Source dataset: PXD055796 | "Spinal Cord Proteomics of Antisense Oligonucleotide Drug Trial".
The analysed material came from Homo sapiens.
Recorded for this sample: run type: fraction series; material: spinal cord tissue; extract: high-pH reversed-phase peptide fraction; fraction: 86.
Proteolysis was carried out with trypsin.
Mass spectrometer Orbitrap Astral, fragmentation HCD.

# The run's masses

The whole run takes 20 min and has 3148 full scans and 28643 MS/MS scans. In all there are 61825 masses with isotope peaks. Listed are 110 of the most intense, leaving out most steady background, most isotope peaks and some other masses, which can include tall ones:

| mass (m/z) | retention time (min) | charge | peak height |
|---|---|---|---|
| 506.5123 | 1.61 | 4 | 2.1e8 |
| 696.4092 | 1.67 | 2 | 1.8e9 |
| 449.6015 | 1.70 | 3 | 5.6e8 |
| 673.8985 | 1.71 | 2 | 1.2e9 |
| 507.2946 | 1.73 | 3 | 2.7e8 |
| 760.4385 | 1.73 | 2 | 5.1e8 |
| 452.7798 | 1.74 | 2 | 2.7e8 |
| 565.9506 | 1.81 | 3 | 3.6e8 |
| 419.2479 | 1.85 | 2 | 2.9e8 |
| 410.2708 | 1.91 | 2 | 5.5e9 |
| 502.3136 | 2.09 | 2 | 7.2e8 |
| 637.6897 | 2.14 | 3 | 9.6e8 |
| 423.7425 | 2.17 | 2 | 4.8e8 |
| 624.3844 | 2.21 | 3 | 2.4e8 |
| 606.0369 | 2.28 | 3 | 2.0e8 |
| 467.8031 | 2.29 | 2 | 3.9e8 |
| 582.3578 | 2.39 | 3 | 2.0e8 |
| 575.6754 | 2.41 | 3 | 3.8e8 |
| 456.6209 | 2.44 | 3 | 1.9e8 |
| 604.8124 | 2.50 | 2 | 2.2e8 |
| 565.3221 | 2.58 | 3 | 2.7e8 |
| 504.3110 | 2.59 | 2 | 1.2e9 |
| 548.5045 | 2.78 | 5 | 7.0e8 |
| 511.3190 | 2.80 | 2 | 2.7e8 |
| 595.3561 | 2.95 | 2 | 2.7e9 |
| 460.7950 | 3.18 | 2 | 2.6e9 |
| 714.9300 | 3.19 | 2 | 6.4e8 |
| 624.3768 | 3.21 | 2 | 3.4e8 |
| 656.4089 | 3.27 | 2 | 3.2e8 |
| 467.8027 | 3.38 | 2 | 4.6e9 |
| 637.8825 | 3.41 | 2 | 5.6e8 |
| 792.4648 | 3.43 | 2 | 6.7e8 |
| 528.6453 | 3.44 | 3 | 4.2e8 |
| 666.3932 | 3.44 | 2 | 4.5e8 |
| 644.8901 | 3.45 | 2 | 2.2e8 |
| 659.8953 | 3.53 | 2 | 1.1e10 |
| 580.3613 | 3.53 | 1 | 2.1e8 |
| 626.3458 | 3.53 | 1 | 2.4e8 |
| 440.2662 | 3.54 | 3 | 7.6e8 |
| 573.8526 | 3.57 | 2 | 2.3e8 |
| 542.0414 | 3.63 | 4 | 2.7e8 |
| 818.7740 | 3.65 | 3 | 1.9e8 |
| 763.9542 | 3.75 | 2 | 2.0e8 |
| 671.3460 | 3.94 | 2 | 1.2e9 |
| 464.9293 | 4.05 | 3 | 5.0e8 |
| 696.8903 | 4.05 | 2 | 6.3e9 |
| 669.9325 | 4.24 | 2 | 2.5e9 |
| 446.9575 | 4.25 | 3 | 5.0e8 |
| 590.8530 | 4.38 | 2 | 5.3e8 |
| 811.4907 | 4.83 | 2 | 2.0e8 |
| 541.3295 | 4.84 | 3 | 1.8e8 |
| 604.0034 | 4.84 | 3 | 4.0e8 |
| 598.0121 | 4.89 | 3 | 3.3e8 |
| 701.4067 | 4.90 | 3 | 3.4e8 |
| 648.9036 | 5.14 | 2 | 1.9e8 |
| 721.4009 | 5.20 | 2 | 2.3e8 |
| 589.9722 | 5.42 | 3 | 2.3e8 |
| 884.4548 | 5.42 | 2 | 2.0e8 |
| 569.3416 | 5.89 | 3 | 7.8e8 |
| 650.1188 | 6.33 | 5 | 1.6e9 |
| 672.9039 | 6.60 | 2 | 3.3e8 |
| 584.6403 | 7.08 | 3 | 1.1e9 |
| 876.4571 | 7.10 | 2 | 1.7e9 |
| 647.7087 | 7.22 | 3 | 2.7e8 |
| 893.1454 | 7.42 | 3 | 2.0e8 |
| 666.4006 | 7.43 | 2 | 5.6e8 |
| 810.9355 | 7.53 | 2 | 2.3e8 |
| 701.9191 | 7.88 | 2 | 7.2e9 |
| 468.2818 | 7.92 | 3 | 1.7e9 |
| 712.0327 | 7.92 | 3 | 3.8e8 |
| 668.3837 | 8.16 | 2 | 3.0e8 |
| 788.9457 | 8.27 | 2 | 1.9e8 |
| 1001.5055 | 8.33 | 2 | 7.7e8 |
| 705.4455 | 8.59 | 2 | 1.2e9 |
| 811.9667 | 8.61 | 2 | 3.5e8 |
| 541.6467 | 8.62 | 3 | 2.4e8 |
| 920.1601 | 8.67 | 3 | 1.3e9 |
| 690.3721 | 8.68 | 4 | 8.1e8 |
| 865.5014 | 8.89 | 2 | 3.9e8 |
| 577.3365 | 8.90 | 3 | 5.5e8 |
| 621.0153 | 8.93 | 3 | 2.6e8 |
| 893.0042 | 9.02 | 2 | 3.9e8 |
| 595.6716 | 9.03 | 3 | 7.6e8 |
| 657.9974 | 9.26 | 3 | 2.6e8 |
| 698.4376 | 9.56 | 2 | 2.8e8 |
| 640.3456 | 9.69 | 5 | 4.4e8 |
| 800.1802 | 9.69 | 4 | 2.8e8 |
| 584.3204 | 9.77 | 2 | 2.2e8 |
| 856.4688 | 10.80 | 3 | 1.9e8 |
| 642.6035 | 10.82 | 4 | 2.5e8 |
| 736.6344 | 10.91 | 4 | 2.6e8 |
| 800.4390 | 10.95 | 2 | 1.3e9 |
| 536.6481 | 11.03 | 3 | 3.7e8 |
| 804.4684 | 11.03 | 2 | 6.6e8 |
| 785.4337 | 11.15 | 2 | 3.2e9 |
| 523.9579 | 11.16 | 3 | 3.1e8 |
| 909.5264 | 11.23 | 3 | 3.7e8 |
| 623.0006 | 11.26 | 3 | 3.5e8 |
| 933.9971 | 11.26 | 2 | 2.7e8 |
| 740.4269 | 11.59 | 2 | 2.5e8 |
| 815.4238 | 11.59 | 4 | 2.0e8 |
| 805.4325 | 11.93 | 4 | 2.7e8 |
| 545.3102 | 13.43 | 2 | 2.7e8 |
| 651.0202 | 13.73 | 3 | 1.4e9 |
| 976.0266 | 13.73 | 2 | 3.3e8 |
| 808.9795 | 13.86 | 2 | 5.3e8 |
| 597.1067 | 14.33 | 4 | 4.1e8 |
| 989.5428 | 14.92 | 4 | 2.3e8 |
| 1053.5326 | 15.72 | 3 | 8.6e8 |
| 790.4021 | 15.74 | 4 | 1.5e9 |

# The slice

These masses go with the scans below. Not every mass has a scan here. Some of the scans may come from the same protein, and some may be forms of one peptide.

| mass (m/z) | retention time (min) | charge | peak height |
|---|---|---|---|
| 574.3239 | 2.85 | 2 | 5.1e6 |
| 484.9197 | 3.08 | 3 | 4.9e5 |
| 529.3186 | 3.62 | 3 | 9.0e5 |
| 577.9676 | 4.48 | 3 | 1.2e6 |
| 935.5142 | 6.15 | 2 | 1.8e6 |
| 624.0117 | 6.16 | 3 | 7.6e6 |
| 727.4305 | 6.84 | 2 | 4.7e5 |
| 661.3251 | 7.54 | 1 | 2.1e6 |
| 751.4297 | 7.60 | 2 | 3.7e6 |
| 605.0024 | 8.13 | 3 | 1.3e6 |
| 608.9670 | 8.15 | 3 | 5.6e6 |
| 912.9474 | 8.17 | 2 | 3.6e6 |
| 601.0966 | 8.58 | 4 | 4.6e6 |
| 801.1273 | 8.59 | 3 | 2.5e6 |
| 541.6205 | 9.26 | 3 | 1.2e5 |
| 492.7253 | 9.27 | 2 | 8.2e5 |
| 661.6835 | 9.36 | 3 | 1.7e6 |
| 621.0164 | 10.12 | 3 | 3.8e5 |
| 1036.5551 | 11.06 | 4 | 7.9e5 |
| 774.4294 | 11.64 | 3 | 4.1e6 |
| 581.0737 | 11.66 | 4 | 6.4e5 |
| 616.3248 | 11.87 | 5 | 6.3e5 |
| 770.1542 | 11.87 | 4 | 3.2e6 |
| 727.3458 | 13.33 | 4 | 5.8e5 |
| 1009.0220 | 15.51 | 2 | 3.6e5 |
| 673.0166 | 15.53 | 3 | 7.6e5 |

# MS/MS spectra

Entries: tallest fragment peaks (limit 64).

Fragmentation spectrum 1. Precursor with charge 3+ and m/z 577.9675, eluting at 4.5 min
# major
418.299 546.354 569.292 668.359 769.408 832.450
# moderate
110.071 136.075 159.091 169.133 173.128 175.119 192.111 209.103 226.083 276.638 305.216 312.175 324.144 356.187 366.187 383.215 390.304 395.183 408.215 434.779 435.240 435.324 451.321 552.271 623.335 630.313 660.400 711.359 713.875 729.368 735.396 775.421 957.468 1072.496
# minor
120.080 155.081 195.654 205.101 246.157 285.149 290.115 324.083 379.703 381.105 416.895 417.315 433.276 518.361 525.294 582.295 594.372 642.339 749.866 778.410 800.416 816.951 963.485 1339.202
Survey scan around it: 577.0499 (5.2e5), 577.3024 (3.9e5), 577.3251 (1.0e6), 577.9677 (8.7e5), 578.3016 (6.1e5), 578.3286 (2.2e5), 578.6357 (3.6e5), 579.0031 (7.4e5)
First choice: [TMTpro]-LQNDGMTVWHAR - 99%
Protein: 1-phosphatidylinositol 4,5-bisphosphate phosphodiesterase delta-4 (PLCD4, Q9BRC7)
Assignments:
* 175.119 = y1
* 246.157 = y2
* 383.215 = y3
* 192.111 = y3(2+)
* 569.292 = y4
* 285.149 = y4(2+)
* 668.359 = y5
* 769.408 = y6
* 957.468 = y8
* 1072.496 = y9
* 418.299 = b1
* 546.354 = b2
* 660.400 = b3
* 775.421 = b4
* 832.450 = b5
* 963.485 = b6
* 366.187 = y3-NH3
* 552.271 = y4-NH3
* 276.638 = y4-NH3(2+)
* 390.304 = a1
* 518.361 = a2
* 209.103 = HA internal
* 290.115 = GMT internal
* 324.144 = WH internal
* 395.183 = WHA internal
* 110.071 = immonium H
* 159.091 = immonium W

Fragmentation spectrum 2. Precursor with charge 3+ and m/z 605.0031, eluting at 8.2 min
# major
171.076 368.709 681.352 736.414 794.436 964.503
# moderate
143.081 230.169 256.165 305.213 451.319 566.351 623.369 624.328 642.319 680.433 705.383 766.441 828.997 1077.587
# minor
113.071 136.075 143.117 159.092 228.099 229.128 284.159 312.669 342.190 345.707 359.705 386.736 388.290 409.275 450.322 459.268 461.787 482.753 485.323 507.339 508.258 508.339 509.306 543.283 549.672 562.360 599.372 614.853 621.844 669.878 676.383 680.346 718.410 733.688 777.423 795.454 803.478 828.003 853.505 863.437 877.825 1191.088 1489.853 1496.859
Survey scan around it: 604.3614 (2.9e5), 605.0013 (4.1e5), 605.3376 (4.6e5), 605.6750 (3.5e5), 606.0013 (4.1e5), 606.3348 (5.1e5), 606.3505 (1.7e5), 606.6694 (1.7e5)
First choice: [TMTpro]-GFDGLP[Oxidation]GLP[Oxidation]GDK[TMTpro] - 75%
Protein: Collagen alpha-1(XI) chain (COL11A1, P12107), if the peptide is right
Assignments:
* 451.319 = y1
* 566.351 = y2
* 623.369 = y3
* 736.414 = y4
* 368.709 = y4(2+)
* 509.306 = b2
* 624.328 = b3
* 681.352 = b4
* 794.436 = b5
* 964.503 = b7
* 1077.587 = b8
* 718.410 = y4-H2O
* 359.705 = y4-H2O(2+)
* 766.441 = a5
* 143.081 = P[Oxidation]G-CO internal
* 171.076 = P[Oxidation]G internal
* 284.159 = GLP[Oxidation] internal
* 305.213 = tag ion

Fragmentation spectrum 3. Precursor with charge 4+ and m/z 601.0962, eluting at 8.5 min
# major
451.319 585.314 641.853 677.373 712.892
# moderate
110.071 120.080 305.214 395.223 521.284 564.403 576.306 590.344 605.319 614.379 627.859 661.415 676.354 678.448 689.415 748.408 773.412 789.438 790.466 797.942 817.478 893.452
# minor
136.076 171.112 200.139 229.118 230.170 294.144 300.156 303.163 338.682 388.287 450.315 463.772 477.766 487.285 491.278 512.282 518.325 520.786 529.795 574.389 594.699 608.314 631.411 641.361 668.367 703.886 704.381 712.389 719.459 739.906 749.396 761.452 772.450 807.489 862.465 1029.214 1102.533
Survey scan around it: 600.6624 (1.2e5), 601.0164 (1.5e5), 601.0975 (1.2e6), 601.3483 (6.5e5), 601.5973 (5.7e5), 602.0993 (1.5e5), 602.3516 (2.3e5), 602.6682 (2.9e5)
First choice: [TMTpro]-DAVVQHSQLAAAVENLK[TMTpro] - 99%
Protein: Exocyst complex component 3 (EXOC3, O60645)
Assignments:
* 451.319 = y1
* 564.403 = y2
* 678.448 = y3
* 807.489 = y4
* 491.278 = b2
* 590.344 = b3
* 689.415 = b4
* 817.478 = b5
* 477.766 = b6(2+)
* 521.284 = b7(2+)
* 585.314 = b8(2+)
* 641.853 = b9(2+)
* 677.373 = b10(2+)
* 712.892 = b11(2+)
* 748.408 = b12(2+)
* 797.942 = b13(2+)
* 862.465 = b14(2+)
* 661.415 = y3-NH3
* 790.466 = y4-NH3
* 512.282 = b7-H2O(2+)
* 576.306 = b8-H2O(2+)
* 668.367 = b10-H2O(2+)
* 703.886 = b11-H2O(2+)
* 704.381 = b11-NH3(2+)
* 739.906 = b12-NH3(2+)
* 789.438 = b13-NH3(2+)
* 171.112 = AV internal
* 229.118 = VE internal
* 300.156 = AVE internal
* 110.071 = immonium H
* 305.214 = tag ion

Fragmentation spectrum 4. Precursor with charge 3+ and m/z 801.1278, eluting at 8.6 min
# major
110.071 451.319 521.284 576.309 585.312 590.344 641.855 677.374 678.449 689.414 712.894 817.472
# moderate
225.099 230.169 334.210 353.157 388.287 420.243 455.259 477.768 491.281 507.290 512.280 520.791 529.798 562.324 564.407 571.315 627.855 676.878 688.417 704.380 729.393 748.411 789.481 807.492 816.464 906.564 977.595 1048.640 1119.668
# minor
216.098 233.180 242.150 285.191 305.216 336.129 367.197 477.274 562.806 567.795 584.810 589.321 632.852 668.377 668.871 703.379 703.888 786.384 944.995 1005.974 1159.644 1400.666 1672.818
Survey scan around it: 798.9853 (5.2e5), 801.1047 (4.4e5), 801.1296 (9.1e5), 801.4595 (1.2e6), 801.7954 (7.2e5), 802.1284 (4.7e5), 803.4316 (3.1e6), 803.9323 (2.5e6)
Same neutral mass as scan 3, at another charge and at about the same time. Shared peaks include that scan's b9(2+), b10(2+), b11(2+), b12(2+), y1, y2, y3 and y4.
First choice: [TMTpro]-DAVVQHSQLAAAVENLK[TMTpro] - 99%
Protein: Exocyst complex component 3 (EXOC3, O60645)
Assignments:
* 451.319 = y1
* 564.407 = y2
* 678.449 = y3
* 807.492 = y4
* 906.564 = y5
* 977.595 = y6
* 1048.640 = y7
* 1119.668 = y8
* 420.243 = b1
* 491.281 = b2
* 590.344 = b3
* 689.414 = b4
* 817.472 = b5
* 477.768 = b6(2+)
* 521.284 = b7(2+)
* 585.312 = b8(2+)
* 641.855 = b9(2+)
* 677.374 = b10(2+)
* 712.894 = b11(2+)
* 748.411 = b12(2+)
* 789.481 = y4-H2O
* 512.280 = b7-H2O(2+)
* 576.309 = b8-H2O(2+)
* 632.852 = b9-H2O(2+)
* 668.377 = b10-H2O(2+)
* 668.871 = b10-NH3(2+)
* 703.888 = b11-H2O(2+)
* 704.380 = b11-NH3(2+)
* 216.098 = SQ internal
* 225.099 = HS internal
* 242.150 = QL internal
* 353.157 = QHS internal
* 110.071 = immonium H
* 305.216 = tag ion

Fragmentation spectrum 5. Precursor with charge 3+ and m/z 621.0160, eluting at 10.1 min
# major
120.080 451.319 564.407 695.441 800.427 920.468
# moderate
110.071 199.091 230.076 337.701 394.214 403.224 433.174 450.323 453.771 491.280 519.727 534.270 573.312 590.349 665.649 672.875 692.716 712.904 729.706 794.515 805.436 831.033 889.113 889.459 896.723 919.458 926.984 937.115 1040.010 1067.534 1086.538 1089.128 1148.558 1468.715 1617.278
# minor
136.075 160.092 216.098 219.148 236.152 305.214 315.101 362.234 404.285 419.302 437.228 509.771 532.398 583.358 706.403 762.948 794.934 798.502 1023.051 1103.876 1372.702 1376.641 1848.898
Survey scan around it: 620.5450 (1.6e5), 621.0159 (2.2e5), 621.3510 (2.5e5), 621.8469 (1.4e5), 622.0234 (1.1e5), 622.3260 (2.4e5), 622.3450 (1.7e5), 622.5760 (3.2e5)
First choice: [TMTpro]-GEVTNDFVMLK[TMTpro] - 99%
Protein: Large ribosomal subunit protein uL3 (RPL3, P39023)
Assignments:
* 451.319 = y1
* 564.407 = y2
* 695.441 = y3
* 794.515 = y4
* 362.234 = b1
* 491.280 = b2
* 590.349 = b3
* 805.436 = b5
* 920.468 = b6
* 1067.534 = b7
* 120.080 = immonium F
* 305.214 = tag ion

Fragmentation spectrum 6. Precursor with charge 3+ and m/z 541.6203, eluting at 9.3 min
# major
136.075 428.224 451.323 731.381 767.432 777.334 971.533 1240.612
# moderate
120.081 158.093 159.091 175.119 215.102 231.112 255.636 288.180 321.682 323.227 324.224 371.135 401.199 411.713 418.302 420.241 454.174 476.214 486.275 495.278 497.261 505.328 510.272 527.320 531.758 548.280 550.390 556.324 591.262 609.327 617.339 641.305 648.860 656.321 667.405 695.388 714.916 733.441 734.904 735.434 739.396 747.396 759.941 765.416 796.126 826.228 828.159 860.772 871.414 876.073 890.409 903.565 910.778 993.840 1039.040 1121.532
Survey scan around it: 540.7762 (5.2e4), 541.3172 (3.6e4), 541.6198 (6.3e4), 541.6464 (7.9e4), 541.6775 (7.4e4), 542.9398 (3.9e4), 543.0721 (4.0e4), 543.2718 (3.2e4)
First choice: [TMTpro]-LSVEIWDWDR - 90%
Protein: Protein kinase C alpha type (PRKCA, P17252)
Assignments:
* 175.119 = y1
* 591.262 = y4
* 777.334 = y5
* 890.409 = y6
* 418.302 = b1
* 505.328 = b2
* 733.441 = b4
* 158.093 = y1-NH3
* 159.091 = immonium W

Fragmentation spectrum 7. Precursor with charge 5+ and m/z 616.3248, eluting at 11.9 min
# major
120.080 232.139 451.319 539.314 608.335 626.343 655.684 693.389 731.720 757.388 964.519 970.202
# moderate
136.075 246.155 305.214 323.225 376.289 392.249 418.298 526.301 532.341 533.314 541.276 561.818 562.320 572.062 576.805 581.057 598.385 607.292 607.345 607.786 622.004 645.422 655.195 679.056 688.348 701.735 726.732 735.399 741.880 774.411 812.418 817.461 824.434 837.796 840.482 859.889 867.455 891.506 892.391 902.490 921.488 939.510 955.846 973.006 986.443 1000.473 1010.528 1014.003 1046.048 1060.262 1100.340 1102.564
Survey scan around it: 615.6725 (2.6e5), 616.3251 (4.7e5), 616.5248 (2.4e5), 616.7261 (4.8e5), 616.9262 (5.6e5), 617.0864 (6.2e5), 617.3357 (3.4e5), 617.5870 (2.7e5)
First choice: [TMTpro]-SFSMQDLTLIRDEDALPLQRPDGR - 90%
Protein: Receptor expression-enhancing protein 2 (REEP2, Q9BRK0)
Assignments:
* 232.139 = y2
* 526.301 = y9(2+)
* 561.818 = y10(2+)
* 622.004 = y16(3+)
* 655.684 = y17(3+)
* 693.389 = y18(3+)
* 731.720 = y19(3+)
* 774.411 = y20(3+)
* 392.249 = b1
* 539.314 = b2
* 626.343 = b3
* 757.388 = b4
* 1000.473 = b6
* 1014.003 = b15(2+)
* 824.434 = y7-NH3
* 921.488 = y8-NH3
* 867.455 = y15-NH3(2+)
* 608.335 = b3-H2O
* 120.080 = immonium F
* 305.214 = tag ion
* 562.320 = y10(2+) isotope

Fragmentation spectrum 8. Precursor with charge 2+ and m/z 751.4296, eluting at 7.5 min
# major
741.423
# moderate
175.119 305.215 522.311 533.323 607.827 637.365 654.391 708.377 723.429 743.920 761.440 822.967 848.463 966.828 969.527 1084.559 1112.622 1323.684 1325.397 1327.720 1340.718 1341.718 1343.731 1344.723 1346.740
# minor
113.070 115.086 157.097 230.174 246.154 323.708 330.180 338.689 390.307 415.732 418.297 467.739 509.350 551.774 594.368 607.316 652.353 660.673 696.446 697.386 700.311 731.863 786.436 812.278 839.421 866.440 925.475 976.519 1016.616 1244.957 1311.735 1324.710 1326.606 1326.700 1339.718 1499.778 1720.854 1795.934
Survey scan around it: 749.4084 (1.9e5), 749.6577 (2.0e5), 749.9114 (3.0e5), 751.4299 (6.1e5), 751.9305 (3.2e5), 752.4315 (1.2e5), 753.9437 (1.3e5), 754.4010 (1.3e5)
First choice: [TMTpro]-LDIDSPPITAR - 99%
Protein: Pyruvate kinase PKM (PKM, P14618)
Assignments:
* 175.119 = y1
* 246.154 = y2
* 654.391 = y6
* 741.423 = y7
* 969.527 = y9
* 1084.559 = y10
* 418.297 = b1
* 533.323 = b2
* 761.440 = b4
* 848.463 = b5
* 1327.720 = b10
* 330.180 = y3-NH3
* 637.365 = y6-NH3
* 839.421 = y8-NH3
* 390.307 = a1
* 305.215 = tag ion

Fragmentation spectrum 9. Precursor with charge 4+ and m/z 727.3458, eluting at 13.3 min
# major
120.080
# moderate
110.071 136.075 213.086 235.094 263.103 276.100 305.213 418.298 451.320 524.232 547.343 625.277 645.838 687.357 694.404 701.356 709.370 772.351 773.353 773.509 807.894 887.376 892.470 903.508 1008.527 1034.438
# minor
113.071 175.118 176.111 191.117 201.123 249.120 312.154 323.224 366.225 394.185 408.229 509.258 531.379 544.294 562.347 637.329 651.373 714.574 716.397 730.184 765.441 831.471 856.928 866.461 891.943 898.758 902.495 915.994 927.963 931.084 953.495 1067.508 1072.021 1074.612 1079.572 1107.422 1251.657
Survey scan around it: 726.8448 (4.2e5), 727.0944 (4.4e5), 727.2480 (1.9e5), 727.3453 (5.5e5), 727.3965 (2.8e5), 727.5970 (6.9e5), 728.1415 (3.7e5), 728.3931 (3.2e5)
First choice: [TMTpro]-LEFAQDAHGQPDVSAFDFTSMMR at M+2 - 99%
Protein: [F-actin]-monooxygenase MICAL1 (MICAL1, Q8TDZ2)
Assignments:
* 175.118 = y1
* 524.232 = y4
* 625.277 = y5
* 772.351 = y6
* 887.376 = y7
* 1034.438 = y8
* 418.298 = b1
* 547.343 = b2
* 694.404 = b3
* 765.441 = b4
* 1008.527 = b6
* 1079.572 = b7
* 637.329 = b9(2+)
* 701.356 = b10(2+)
* 856.928 = b13(2+)
* 891.943 = b14-NH3(2+)
* 213.086 = PD internal
* 249.120 = FT internal
* 263.103 = FD internal
* 312.154 = PDV internal
* 394.185 = AHGQ internal
* 110.071 = immonium H
* 120.080 = immonium F
* 305.213 = tag ion
* 773.353 = y6 isotope

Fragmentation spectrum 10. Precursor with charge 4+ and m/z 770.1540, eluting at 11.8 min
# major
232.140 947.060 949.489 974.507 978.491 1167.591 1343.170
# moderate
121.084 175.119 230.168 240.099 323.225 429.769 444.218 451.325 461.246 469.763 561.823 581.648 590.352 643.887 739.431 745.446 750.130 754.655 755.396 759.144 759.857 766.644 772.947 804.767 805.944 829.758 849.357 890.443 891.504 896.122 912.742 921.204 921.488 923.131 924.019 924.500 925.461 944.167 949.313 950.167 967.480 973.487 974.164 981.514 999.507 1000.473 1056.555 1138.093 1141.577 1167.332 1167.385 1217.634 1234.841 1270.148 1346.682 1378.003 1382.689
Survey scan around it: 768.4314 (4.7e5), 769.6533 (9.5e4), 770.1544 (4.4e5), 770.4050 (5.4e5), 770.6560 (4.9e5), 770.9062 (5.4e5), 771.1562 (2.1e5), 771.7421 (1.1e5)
Same neutral mass as scan 7, at another charge and at about the same time. The peaks in common include that scan's b6, y2 and y10(2+).
First choice: [TMTpro]-SFSMQDLTLIRDEDALPLQRPDGR - 90%
Protein: Receptor expression-enhancing protein 2 (REEP2, Q9BRK0)
Assignments:
* 175.119 = y1
* 232.140 = y2
* 444.218 = y4
* 469.763 = y8(2+)
* 561.823 = y10(2+)
* 1270.148 = y22(2+)
* 896.122 = y23(3+)
* 1000.473 = b6
* 978.491 = b14(2+)
* 949.489 = b22(3+)
* 921.488 = y8-NH3
* 461.246 = y8-NH3(2+)
* 974.507 = y17-NH3(2+)
* 1217.634 = y21-H2O(2+)

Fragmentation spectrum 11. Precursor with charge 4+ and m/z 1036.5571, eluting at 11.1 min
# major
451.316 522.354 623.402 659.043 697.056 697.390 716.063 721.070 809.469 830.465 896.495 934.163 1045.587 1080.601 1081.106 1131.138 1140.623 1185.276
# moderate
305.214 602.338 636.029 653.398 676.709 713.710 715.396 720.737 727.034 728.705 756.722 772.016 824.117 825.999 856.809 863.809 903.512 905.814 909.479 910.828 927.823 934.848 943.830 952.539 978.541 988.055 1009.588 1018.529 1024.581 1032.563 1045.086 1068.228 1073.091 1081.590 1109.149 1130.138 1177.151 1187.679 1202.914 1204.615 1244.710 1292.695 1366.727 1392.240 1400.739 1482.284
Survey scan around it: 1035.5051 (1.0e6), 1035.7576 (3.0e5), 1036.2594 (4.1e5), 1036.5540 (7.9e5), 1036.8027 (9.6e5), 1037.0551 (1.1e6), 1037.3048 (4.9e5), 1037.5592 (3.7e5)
First choice: [TMTpro]-K[TMTpro]PRPTR[Deamidated]AEGSDVANAVLDGADC[Carbamidomethyl]IMLSGETAK[TMTpro] - 20%; [TMTpro]-K[TMTpro]PR[Deamidated]PTRAEGSDVANAVLDGADC[Carbamidomethyl]IMLSGETAK[TMTpro] - 15%
Protein: Pyruvate kinase PKM (PKM, P14618), if the peptide is right
Assignments, taking the likeliest candidate:
* 451.316 = y1
* 522.354 = y2
* 623.402 = y3
* 809.469 = y5
* 896.495 = y6
* 1009.588 = y7
* 1140.623 = y8
* 602.338 = b11(3+)
* 952.539 = b12(2+)
* 988.055 = b13(2+)
* 659.043 = b13(3+)
* 1045.086 = b14(2+)
* 697.056 = b14(3+)
* 1080.601 = b15(2+)
* 720.737 = b15(3+)
* 1130.138 = b16(2+)
* 910.828 = b21(3+)
* 305.214 = tag ion
* 697.390 = b14(3+) isotope
* 721.070 = b15(3+) isotope
* 1081.106 = b15(2+) isotope

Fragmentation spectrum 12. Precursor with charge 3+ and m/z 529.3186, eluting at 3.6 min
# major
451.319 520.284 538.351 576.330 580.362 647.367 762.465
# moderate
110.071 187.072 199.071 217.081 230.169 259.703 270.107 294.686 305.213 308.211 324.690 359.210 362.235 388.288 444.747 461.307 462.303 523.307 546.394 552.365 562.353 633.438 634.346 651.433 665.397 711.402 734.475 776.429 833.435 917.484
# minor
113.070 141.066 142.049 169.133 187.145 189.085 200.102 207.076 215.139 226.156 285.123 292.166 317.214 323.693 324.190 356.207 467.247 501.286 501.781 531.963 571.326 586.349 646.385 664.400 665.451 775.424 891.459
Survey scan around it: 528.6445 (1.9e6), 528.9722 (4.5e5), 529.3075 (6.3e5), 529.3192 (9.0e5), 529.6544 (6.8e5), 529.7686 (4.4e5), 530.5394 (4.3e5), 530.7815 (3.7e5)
First choice: K[TMTpro]LSEIMEK[TMTpro] - 80%
Protein: Adenylate kinase isoenzyme 1 (AK1, P00568), if the peptide is right
Assignments:
* 451.319 = y1
* 580.362 = y2
* 711.402 = y3
* 356.207 = y3(2+)
* 546.394 = b2
* 317.214 = b3(2+)
* 762.465 = b4
* 562.353 = y2-H2O
* 308.211 = b3-H2O(2+)
* 734.475 = a4
* 305.213 = tag ion

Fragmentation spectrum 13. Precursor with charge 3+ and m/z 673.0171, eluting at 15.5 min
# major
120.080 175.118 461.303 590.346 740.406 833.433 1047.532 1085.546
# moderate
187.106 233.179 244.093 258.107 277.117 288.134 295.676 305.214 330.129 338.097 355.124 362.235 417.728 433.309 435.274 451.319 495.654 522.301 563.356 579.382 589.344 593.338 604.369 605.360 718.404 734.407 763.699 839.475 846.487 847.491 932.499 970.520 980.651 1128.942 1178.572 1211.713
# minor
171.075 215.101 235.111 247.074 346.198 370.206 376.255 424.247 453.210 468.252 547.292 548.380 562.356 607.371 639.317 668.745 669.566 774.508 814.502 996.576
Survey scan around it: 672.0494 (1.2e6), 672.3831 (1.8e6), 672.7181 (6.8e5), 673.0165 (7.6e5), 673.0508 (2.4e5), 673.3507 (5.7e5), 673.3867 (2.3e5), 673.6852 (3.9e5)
First choice: [TMTpro]-GVEQDVDMVFASFIR - 99%
Protein: Pyruvate kinase PKM (PKM, P14618)
Assignments:
* 175.118 = y1
* 435.274 = y3
* 522.301 = y4
* 593.338 = y5
* 740.406 = y6
* 839.475 = y7
* 970.520 = y8
* 1085.546 = y9
* 362.235 = b1
* 461.303 = b2
* 590.346 = b3
* 718.404 = b4
* 833.433 = b5
* 932.499 = b6
* 1047.532 = b7
* 1178.572 = b8
* 433.309 = a2
* 562.356 = a3
* 187.106 = DV-CO internal
* 215.101 = DV internal
* 244.093 = QD internal
* 247.074 = DM internal
* 258.107 = EQ internal
* 330.129 = DVD internal
* 453.210 = FASF internal
* 120.080 = immonium F
* 305.214 = tag ion

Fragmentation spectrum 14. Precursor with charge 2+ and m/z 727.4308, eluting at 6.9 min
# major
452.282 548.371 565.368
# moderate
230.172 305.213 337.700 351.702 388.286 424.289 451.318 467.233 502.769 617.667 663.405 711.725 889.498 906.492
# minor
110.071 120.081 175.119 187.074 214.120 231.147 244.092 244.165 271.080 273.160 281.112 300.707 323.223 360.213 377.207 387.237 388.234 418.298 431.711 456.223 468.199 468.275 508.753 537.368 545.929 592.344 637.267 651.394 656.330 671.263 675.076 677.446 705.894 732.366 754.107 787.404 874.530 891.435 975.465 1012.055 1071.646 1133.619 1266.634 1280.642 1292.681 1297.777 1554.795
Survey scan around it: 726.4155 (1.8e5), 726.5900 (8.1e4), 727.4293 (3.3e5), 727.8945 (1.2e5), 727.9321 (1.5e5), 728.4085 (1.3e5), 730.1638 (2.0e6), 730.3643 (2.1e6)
First choice: [TMTpro]-FIPEDPK[TMTpro] - 95%
Protein: Adhesion G protein-coupled receptor E5 (ADGRE5, P48960)
Assignments:
* 451.318 = y1
* 548.371 = y2
* 663.405 = y3
* 889.498 = y5
* 452.282 = b1
* 565.368 = b2
* 906.492 = b5
* 424.289 = a1
* 537.368 = a2
* 120.081 = immonium F
* 305.213 = tag ion

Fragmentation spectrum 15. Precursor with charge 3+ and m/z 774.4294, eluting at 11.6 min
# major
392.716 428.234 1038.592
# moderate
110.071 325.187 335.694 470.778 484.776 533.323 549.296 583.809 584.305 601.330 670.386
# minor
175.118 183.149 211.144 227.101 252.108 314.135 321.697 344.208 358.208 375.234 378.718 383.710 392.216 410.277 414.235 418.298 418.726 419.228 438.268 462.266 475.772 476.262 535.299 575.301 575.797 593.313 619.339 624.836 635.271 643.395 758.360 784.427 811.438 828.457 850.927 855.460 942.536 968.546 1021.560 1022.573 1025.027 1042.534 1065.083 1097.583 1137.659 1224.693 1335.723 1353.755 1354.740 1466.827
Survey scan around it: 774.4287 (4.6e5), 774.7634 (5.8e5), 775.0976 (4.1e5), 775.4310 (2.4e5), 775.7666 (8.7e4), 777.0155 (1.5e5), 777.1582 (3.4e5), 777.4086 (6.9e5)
First choice: [TMTpro]-LDHNALESVPLNLPESLR - 99%
Protein: Mimecan (OGN, P20774)
Assignments:
* 175.118 = y1
* 375.234 = y3
* 601.330 = y5
* 828.457 = y7
* 1038.592 = y9
* 1137.659 = y10
* 1224.693 = y11
* 1466.827 = y13
* 418.298 = b1
* 533.323 = b2
* 670.386 = b3
* 335.694 = b3(2+)
* 784.427 = b4
* 392.716 = b4(2+)
* 855.460 = b5
* 428.234 = b5(2+)
* 968.546 = b6
* 484.776 = b6(2+)
* 1097.583 = b7
* 549.296 = b7(2+)
* 358.208 = y3-NH3
* 584.305 = y5-NH3
* 811.438 = y7-NH3
* 462.266 = y8-H2O(2+)
* 1021.560 = y9-NH3
* 1335.723 = y12-H2O
* 383.710 = b4-H2O(2+)
* 419.228 = b5-H2O(2+)
* 475.772 = b6-H2O(2+)
* 476.262 = b6-NH3(2+)
* 583.809 = b8-H2O(2+)
* 1065.083 = b17-H2O(2+)
* 183.149 = PL-CO internal
* 211.144 = PL internal
* 227.101 = PE internal
* 252.108 = HN internal
* 314.135 = PES internal
* 325.187 = PLN internal
* 438.268 = PLNL internal
* 110.071 = immonium H

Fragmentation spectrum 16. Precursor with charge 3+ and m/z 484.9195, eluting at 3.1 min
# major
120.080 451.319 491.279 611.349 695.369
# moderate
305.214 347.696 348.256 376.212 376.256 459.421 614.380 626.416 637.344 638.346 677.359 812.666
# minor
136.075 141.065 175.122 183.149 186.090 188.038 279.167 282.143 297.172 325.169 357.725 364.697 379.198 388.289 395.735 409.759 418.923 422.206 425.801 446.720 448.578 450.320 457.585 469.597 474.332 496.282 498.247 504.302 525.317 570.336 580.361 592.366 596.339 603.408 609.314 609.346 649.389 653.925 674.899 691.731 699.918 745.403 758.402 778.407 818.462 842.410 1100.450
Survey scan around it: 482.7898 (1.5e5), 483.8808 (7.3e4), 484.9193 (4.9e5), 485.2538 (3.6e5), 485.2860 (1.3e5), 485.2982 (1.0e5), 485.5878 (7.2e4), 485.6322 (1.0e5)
First choice: [TMTpro]-ADFGM[Oxidation]C[Carbamidomethyl]K[TMTpro] - 99%
Protein: Protein kinase C alpha type (PRKCA, P17252) (or a close relative)
Assignments:
* 451.319 = y1
* 611.349 = y2
* 376.256 = b1
* 491.279 = b2
* 638.346 = b3
* 695.369 = b4
* 842.410 = b5
* 677.359 = b4-H2O
* 778.407 = b5-CH4SO
* 348.256 = a1
* 120.080 = immonium F
* 305.214 = tag ion

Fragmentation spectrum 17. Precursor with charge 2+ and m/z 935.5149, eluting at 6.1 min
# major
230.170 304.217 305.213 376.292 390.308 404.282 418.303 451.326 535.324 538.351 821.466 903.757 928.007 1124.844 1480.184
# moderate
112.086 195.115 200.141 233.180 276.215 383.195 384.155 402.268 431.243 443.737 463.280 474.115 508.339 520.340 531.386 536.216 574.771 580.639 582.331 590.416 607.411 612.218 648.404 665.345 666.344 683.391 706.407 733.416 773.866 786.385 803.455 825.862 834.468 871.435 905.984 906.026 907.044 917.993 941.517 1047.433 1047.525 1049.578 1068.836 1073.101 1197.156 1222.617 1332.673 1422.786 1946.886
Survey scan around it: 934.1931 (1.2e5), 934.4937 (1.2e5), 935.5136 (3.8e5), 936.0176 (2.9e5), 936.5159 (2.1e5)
First choice: [TMTpro]-VMLGETNPADSK[TMTpro] - 99%
Protein: Putative nucleoside diphosphate kinase (NME2P1, O60361) (or a close relative)
Assignments:
* 538.351 = y2
* 821.466 = y5
* 1222.617 = y9
* 404.282 = b1
* 535.324 = b2
* 648.404 = b3
* 834.468 = b5
* 1332.673 = b10
* 520.340 = y2-H2O
* 706.407 = y4-H2O
* 803.455 = y5-H2O
* 376.292 = a1
* 305.213 = tag ion

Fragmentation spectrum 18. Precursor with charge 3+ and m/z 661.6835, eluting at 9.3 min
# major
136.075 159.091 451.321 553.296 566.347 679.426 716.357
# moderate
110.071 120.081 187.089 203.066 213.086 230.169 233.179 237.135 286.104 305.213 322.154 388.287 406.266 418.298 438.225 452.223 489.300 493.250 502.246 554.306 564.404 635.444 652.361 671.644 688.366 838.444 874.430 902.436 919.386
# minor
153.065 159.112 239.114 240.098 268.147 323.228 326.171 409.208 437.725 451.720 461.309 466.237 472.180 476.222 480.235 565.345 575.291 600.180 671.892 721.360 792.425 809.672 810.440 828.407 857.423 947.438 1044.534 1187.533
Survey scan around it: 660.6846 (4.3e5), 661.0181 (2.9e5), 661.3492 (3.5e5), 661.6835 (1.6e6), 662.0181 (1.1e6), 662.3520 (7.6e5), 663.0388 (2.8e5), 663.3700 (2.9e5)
First choice: [TMTpro]-TM[Oxidation]YWTDSVLDK[TMTpro] - 99%
Protein: Nidogen-2 (NID2, Q14112)
Assignments:
* 451.321 = y1
* 566.347 = y2
* 679.426 = y3
* 406.266 = b1
* 553.296 = b2
* 716.357 = b3
* 902.436 = b4
* 489.300 = b2-CH4SO
* 652.361 = b3-CH4SO
* 838.444 = b4-CH4SO
* 1187.533 = b7-H2O
* 688.366 = a3
* 203.066 = DS internal
* 136.075 = immonium Y
* 159.091 = immonium W
* 305.213 = tag ion

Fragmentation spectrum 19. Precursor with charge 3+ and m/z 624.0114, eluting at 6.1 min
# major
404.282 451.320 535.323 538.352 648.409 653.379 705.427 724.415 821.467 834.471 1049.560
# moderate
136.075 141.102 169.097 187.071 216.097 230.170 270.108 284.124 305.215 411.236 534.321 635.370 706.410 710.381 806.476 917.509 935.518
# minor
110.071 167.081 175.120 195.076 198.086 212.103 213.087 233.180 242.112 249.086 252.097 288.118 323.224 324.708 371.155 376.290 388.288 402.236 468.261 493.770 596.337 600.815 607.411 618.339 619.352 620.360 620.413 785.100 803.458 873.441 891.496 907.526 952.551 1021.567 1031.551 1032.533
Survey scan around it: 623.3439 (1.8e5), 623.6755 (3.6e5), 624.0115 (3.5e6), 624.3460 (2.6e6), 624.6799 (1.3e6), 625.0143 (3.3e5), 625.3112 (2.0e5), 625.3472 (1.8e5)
Same neutral mass as scan 17, at another charge and at about the same time. Shared peaks include that scan's b1, b2, b3, b5, y2 and y5.
First choice: [TMTpro]-VMLGETNPADSK[TMTpro] - 99%
Protein: Putative nucleoside diphosphate kinase (NME2P1, O60361) (or a close relative)
Assignments:
* 451.320 = y1
* 538.352 = y2
* 653.379 = y3
* 724.415 = y4
* 821.467 = y5
* 411.236 = y5(2+)
* 468.261 = y6(2+)
* 404.282 = b1
* 535.323 = b2
* 648.409 = b3
* 705.427 = b4
* 834.471 = b5
* 935.518 = b6
* 1049.560 = b7
* 635.370 = y3-H2O
* 706.410 = y4-H2O
* 803.458 = y5-H2O
* 402.236 = y5-H2O(2+)
* 917.509 = b6-H2O
* 1031.551 = b7-H2O
* 1032.533 = b7-NH3
* 376.290 = a1
* 620.413 = a3
* 806.476 = a5
* 907.526 = a6
* 1021.567 = a7
* 618.339 = p-NH3(3+)
* 141.102 = PA-CO internal
* 169.097 = PA internal
* 187.071 = GE internal
* 198.086 = TN-H2O internal
* 212.103 = NP internal
* 216.097 = TN internal
* 270.108 = GET-H2O internal
* 284.124 = PAD internal
* 288.118 = GET internal
* 371.155 = PADS internal
* 305.215 = tag ion

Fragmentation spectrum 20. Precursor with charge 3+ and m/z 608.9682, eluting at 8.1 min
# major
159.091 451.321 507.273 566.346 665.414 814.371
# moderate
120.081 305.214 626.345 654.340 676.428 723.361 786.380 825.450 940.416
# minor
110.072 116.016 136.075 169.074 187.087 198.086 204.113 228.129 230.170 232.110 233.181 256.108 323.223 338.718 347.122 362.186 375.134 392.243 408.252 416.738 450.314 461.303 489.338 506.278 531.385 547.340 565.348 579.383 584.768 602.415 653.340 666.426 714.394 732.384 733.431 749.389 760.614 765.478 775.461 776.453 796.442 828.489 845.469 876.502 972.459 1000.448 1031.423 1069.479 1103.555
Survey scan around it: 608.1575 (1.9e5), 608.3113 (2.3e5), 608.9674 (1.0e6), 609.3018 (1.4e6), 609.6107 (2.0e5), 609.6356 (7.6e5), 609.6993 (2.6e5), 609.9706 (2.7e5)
First choice: [TMTpro]-SDFC[Carbamidomethyl]WC[Carbamidomethyl]VDK[TMTpro] - 99%
Protein: Nidogen-2 (NID2, Q14112)
Assignments:
* 451.321 = y1
* 566.346 = y2
* 665.414 = y3
* 825.450 = y4
* 392.243 = b1
* 507.273 = b2
* 654.340 = b3
* 814.371 = b4
* 1000.448 = b5
* 626.345 = a3
* 786.380 = a4
* 972.459 = a5
* 375.134 = C[Carbamidomethyl]VD internal
* 120.081 = immonium F
* 159.091 = immonium W
* 305.214 = tag ion

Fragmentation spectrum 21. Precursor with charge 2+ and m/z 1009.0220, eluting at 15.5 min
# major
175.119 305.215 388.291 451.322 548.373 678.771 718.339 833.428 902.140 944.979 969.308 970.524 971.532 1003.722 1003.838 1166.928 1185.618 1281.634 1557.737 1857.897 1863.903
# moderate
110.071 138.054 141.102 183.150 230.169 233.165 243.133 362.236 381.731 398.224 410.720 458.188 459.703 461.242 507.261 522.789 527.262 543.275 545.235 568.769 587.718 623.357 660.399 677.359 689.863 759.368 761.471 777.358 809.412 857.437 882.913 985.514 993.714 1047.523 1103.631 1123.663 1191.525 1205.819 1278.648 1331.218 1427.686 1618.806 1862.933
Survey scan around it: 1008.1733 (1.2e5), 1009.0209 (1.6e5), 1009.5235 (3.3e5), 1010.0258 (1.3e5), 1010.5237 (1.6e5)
The same neutral mass as scan 13, in a different charge state and at about the same time. The peaks in common include that scan's b1, b5, b7, y1 and y8.
First choice: [TMTpro]-GVEQDVDMVFASFIR - 70%
Protein: Pyruvate kinase PKM (PKM, P14618), if the peptide is right
Assignments:
* 175.119 = y1
* 970.524 = y8
* 543.275 = y9(2+)
* 1427.686 = y12
* 362.236 = b1
* 833.428 = b5
* 1047.523 = b7
* 1281.634 = y11-H2O
* 305.215 = tag ion

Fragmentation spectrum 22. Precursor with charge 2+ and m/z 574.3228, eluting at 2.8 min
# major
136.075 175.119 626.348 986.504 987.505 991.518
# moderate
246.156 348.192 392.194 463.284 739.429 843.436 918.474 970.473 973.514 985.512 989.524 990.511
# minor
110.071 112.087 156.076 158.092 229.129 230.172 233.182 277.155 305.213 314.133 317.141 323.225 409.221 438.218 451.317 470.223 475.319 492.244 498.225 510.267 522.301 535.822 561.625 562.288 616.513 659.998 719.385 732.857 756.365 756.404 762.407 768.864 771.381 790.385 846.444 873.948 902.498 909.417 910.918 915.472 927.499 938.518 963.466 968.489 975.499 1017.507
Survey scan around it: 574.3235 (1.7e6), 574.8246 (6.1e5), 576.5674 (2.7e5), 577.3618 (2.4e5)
First choice: [TMTpro]-SAYLYAR - 99%
Protein: Mimecan (OGN, P20774)
Assignments:
* 175.119 = y1
* 246.156 = y2
* 409.221 = y3
* 522.301 = y4
* 756.404 = y6
* 463.284 = b2
* 626.348 = b3
* 739.429 = b4
* 902.498 = b5
* 158.092 = y1-NH3
* 229.129 = y2-NH3
* 392.194 = y3-NH3
* 348.192 = AYL internal
* 112.087 = immonium R-NH3
* 136.075 = immonium Y
* 305.213 = tag ion

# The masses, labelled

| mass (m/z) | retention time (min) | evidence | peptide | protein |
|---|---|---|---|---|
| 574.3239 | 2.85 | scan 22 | [TMTpro]-SAYLYAR | OGN |
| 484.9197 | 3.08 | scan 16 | [TMTpro]-ADFGM[Oxidation]C[Carbamidomethyl]K[TMTpro] | PRKCA (or a close relative) |
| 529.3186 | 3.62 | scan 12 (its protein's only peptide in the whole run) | K[TMTpro]LSEIMEK[TMTpro] (uncertain) | AK1, if the peptide is right (rests on one peptide) |
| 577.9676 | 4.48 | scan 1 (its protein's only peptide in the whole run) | [TMTpro]-LQNDGMTVWHAR | PLCD4 (rests on one peptide) |
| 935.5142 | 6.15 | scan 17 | [TMTpro]-VMLGETNPADSK[TMTpro] | NME2P1 (or a close relative) |
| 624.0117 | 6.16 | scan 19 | [TMTpro]-VMLGETNPADSK[TMTpro] | NME2P1 (or a close relative) |
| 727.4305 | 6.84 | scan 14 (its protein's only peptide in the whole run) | [TMTpro]-FIPEDPK[TMTpro] | ADGRE5 (rests on one peptide) |
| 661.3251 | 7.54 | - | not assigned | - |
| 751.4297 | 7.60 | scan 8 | [TMTpro]-LDIDSPPITAR | PKM |
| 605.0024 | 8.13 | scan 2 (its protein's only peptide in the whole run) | [TMTpro]-GFDGLP[Oxidation]GLP[Oxidation]GDK[TMTpro] (uncertain) | COL11A1, if the peptide is right (rests on one peptide) |
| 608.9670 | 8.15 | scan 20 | [TMTpro]-SDFC[Carbamidomethyl]WC[Carbamidomethyl]VDK[TMTpro] | NID2 |
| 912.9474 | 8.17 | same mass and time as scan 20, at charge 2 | [TMTpro]-SDFC[Carbamidomethyl]WC[Carbamidomethyl]VDK[TMTpro] | NID2 |
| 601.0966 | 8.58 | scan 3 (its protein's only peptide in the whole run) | [TMTpro]-DAVVQHSQLAAAVENLK[TMTpro] | EXOC3 (rests on one peptide) |
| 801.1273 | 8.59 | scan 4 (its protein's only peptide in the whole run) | [TMTpro]-DAVVQHSQLAAAVENLK[TMTpro] | EXOC3 (rests on one peptide) |
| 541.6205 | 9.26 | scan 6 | [TMTpro]-LSVEIWDWDR | PRKCA |
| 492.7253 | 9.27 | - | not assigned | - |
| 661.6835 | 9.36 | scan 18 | [TMTpro]-TM[Oxidation]YWTDSVLDK[TMTpro] | NID2 |
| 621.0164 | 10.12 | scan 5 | [TMTpro]-GEVTNDFVMLK[TMTpro] | RPL3 |
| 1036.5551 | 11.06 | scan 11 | [TMTpro]-K[TMTpro]PRPTR[Deamidated]AEGSDVANAVLDGADC[Carbamidomethyl]IMLSGETAK[TMTpro] (only a guess) | PKM, if the peptide is right |
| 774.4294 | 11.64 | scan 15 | [TMTpro]-LDHNALESVPLNLPESLR | OGN |
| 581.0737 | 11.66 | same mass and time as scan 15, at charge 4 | [TMTpro]-LDHNALESVPLNLPESLR | OGN |
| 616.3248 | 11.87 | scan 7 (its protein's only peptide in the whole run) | [TMTpro]-SFSMQDLTLIRDEDALPLQRPDGR | REEP2 (rests on one peptide) |
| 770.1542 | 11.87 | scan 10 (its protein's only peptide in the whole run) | [TMTpro]-SFSMQDLTLIRDEDALPLQRPDGR | REEP2 (rests on one peptide) |
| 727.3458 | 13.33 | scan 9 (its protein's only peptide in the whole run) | [TMTpro]-LEFAQDAHGQPDVSAFDFTSMMR at M+2 | MICAL1 (rests on one peptide) |
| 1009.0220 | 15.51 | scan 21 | [TMTpro]-GVEQDVDMVFASFIR (uncertain) | PKM, if the peptide is right |
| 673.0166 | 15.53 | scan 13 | [TMTpro]-GVEQDVDMVFASFIR | PKM |

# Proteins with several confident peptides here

- Scans 6 and 16: 2 peptides of Protein kinase C alpha type (PRKCA, P17252). These scans cover residues 240-249 and 480-486 of its 672 residues. 1 of the peptides could also come from a close relative.
- Scans 8 and 13: 2 peptides of Pyruvate kinase PKM (PKM, P14618). These scans cover residues 33-43 and 232-246 of its 531 residues. Scans 11 and 21 may belong here too.
- Scans 15 and 22: 2 peptides of Mimecan (OGN, P20774). These scans cover residues 121-127 and 220-237 of its 298 residues.
- Scans 18 and 20: 2 peptides of Nidogen-2 (NID2, Q14112). These scans cover residues 1058-1066 and 1199-1209 of its 1375 residues.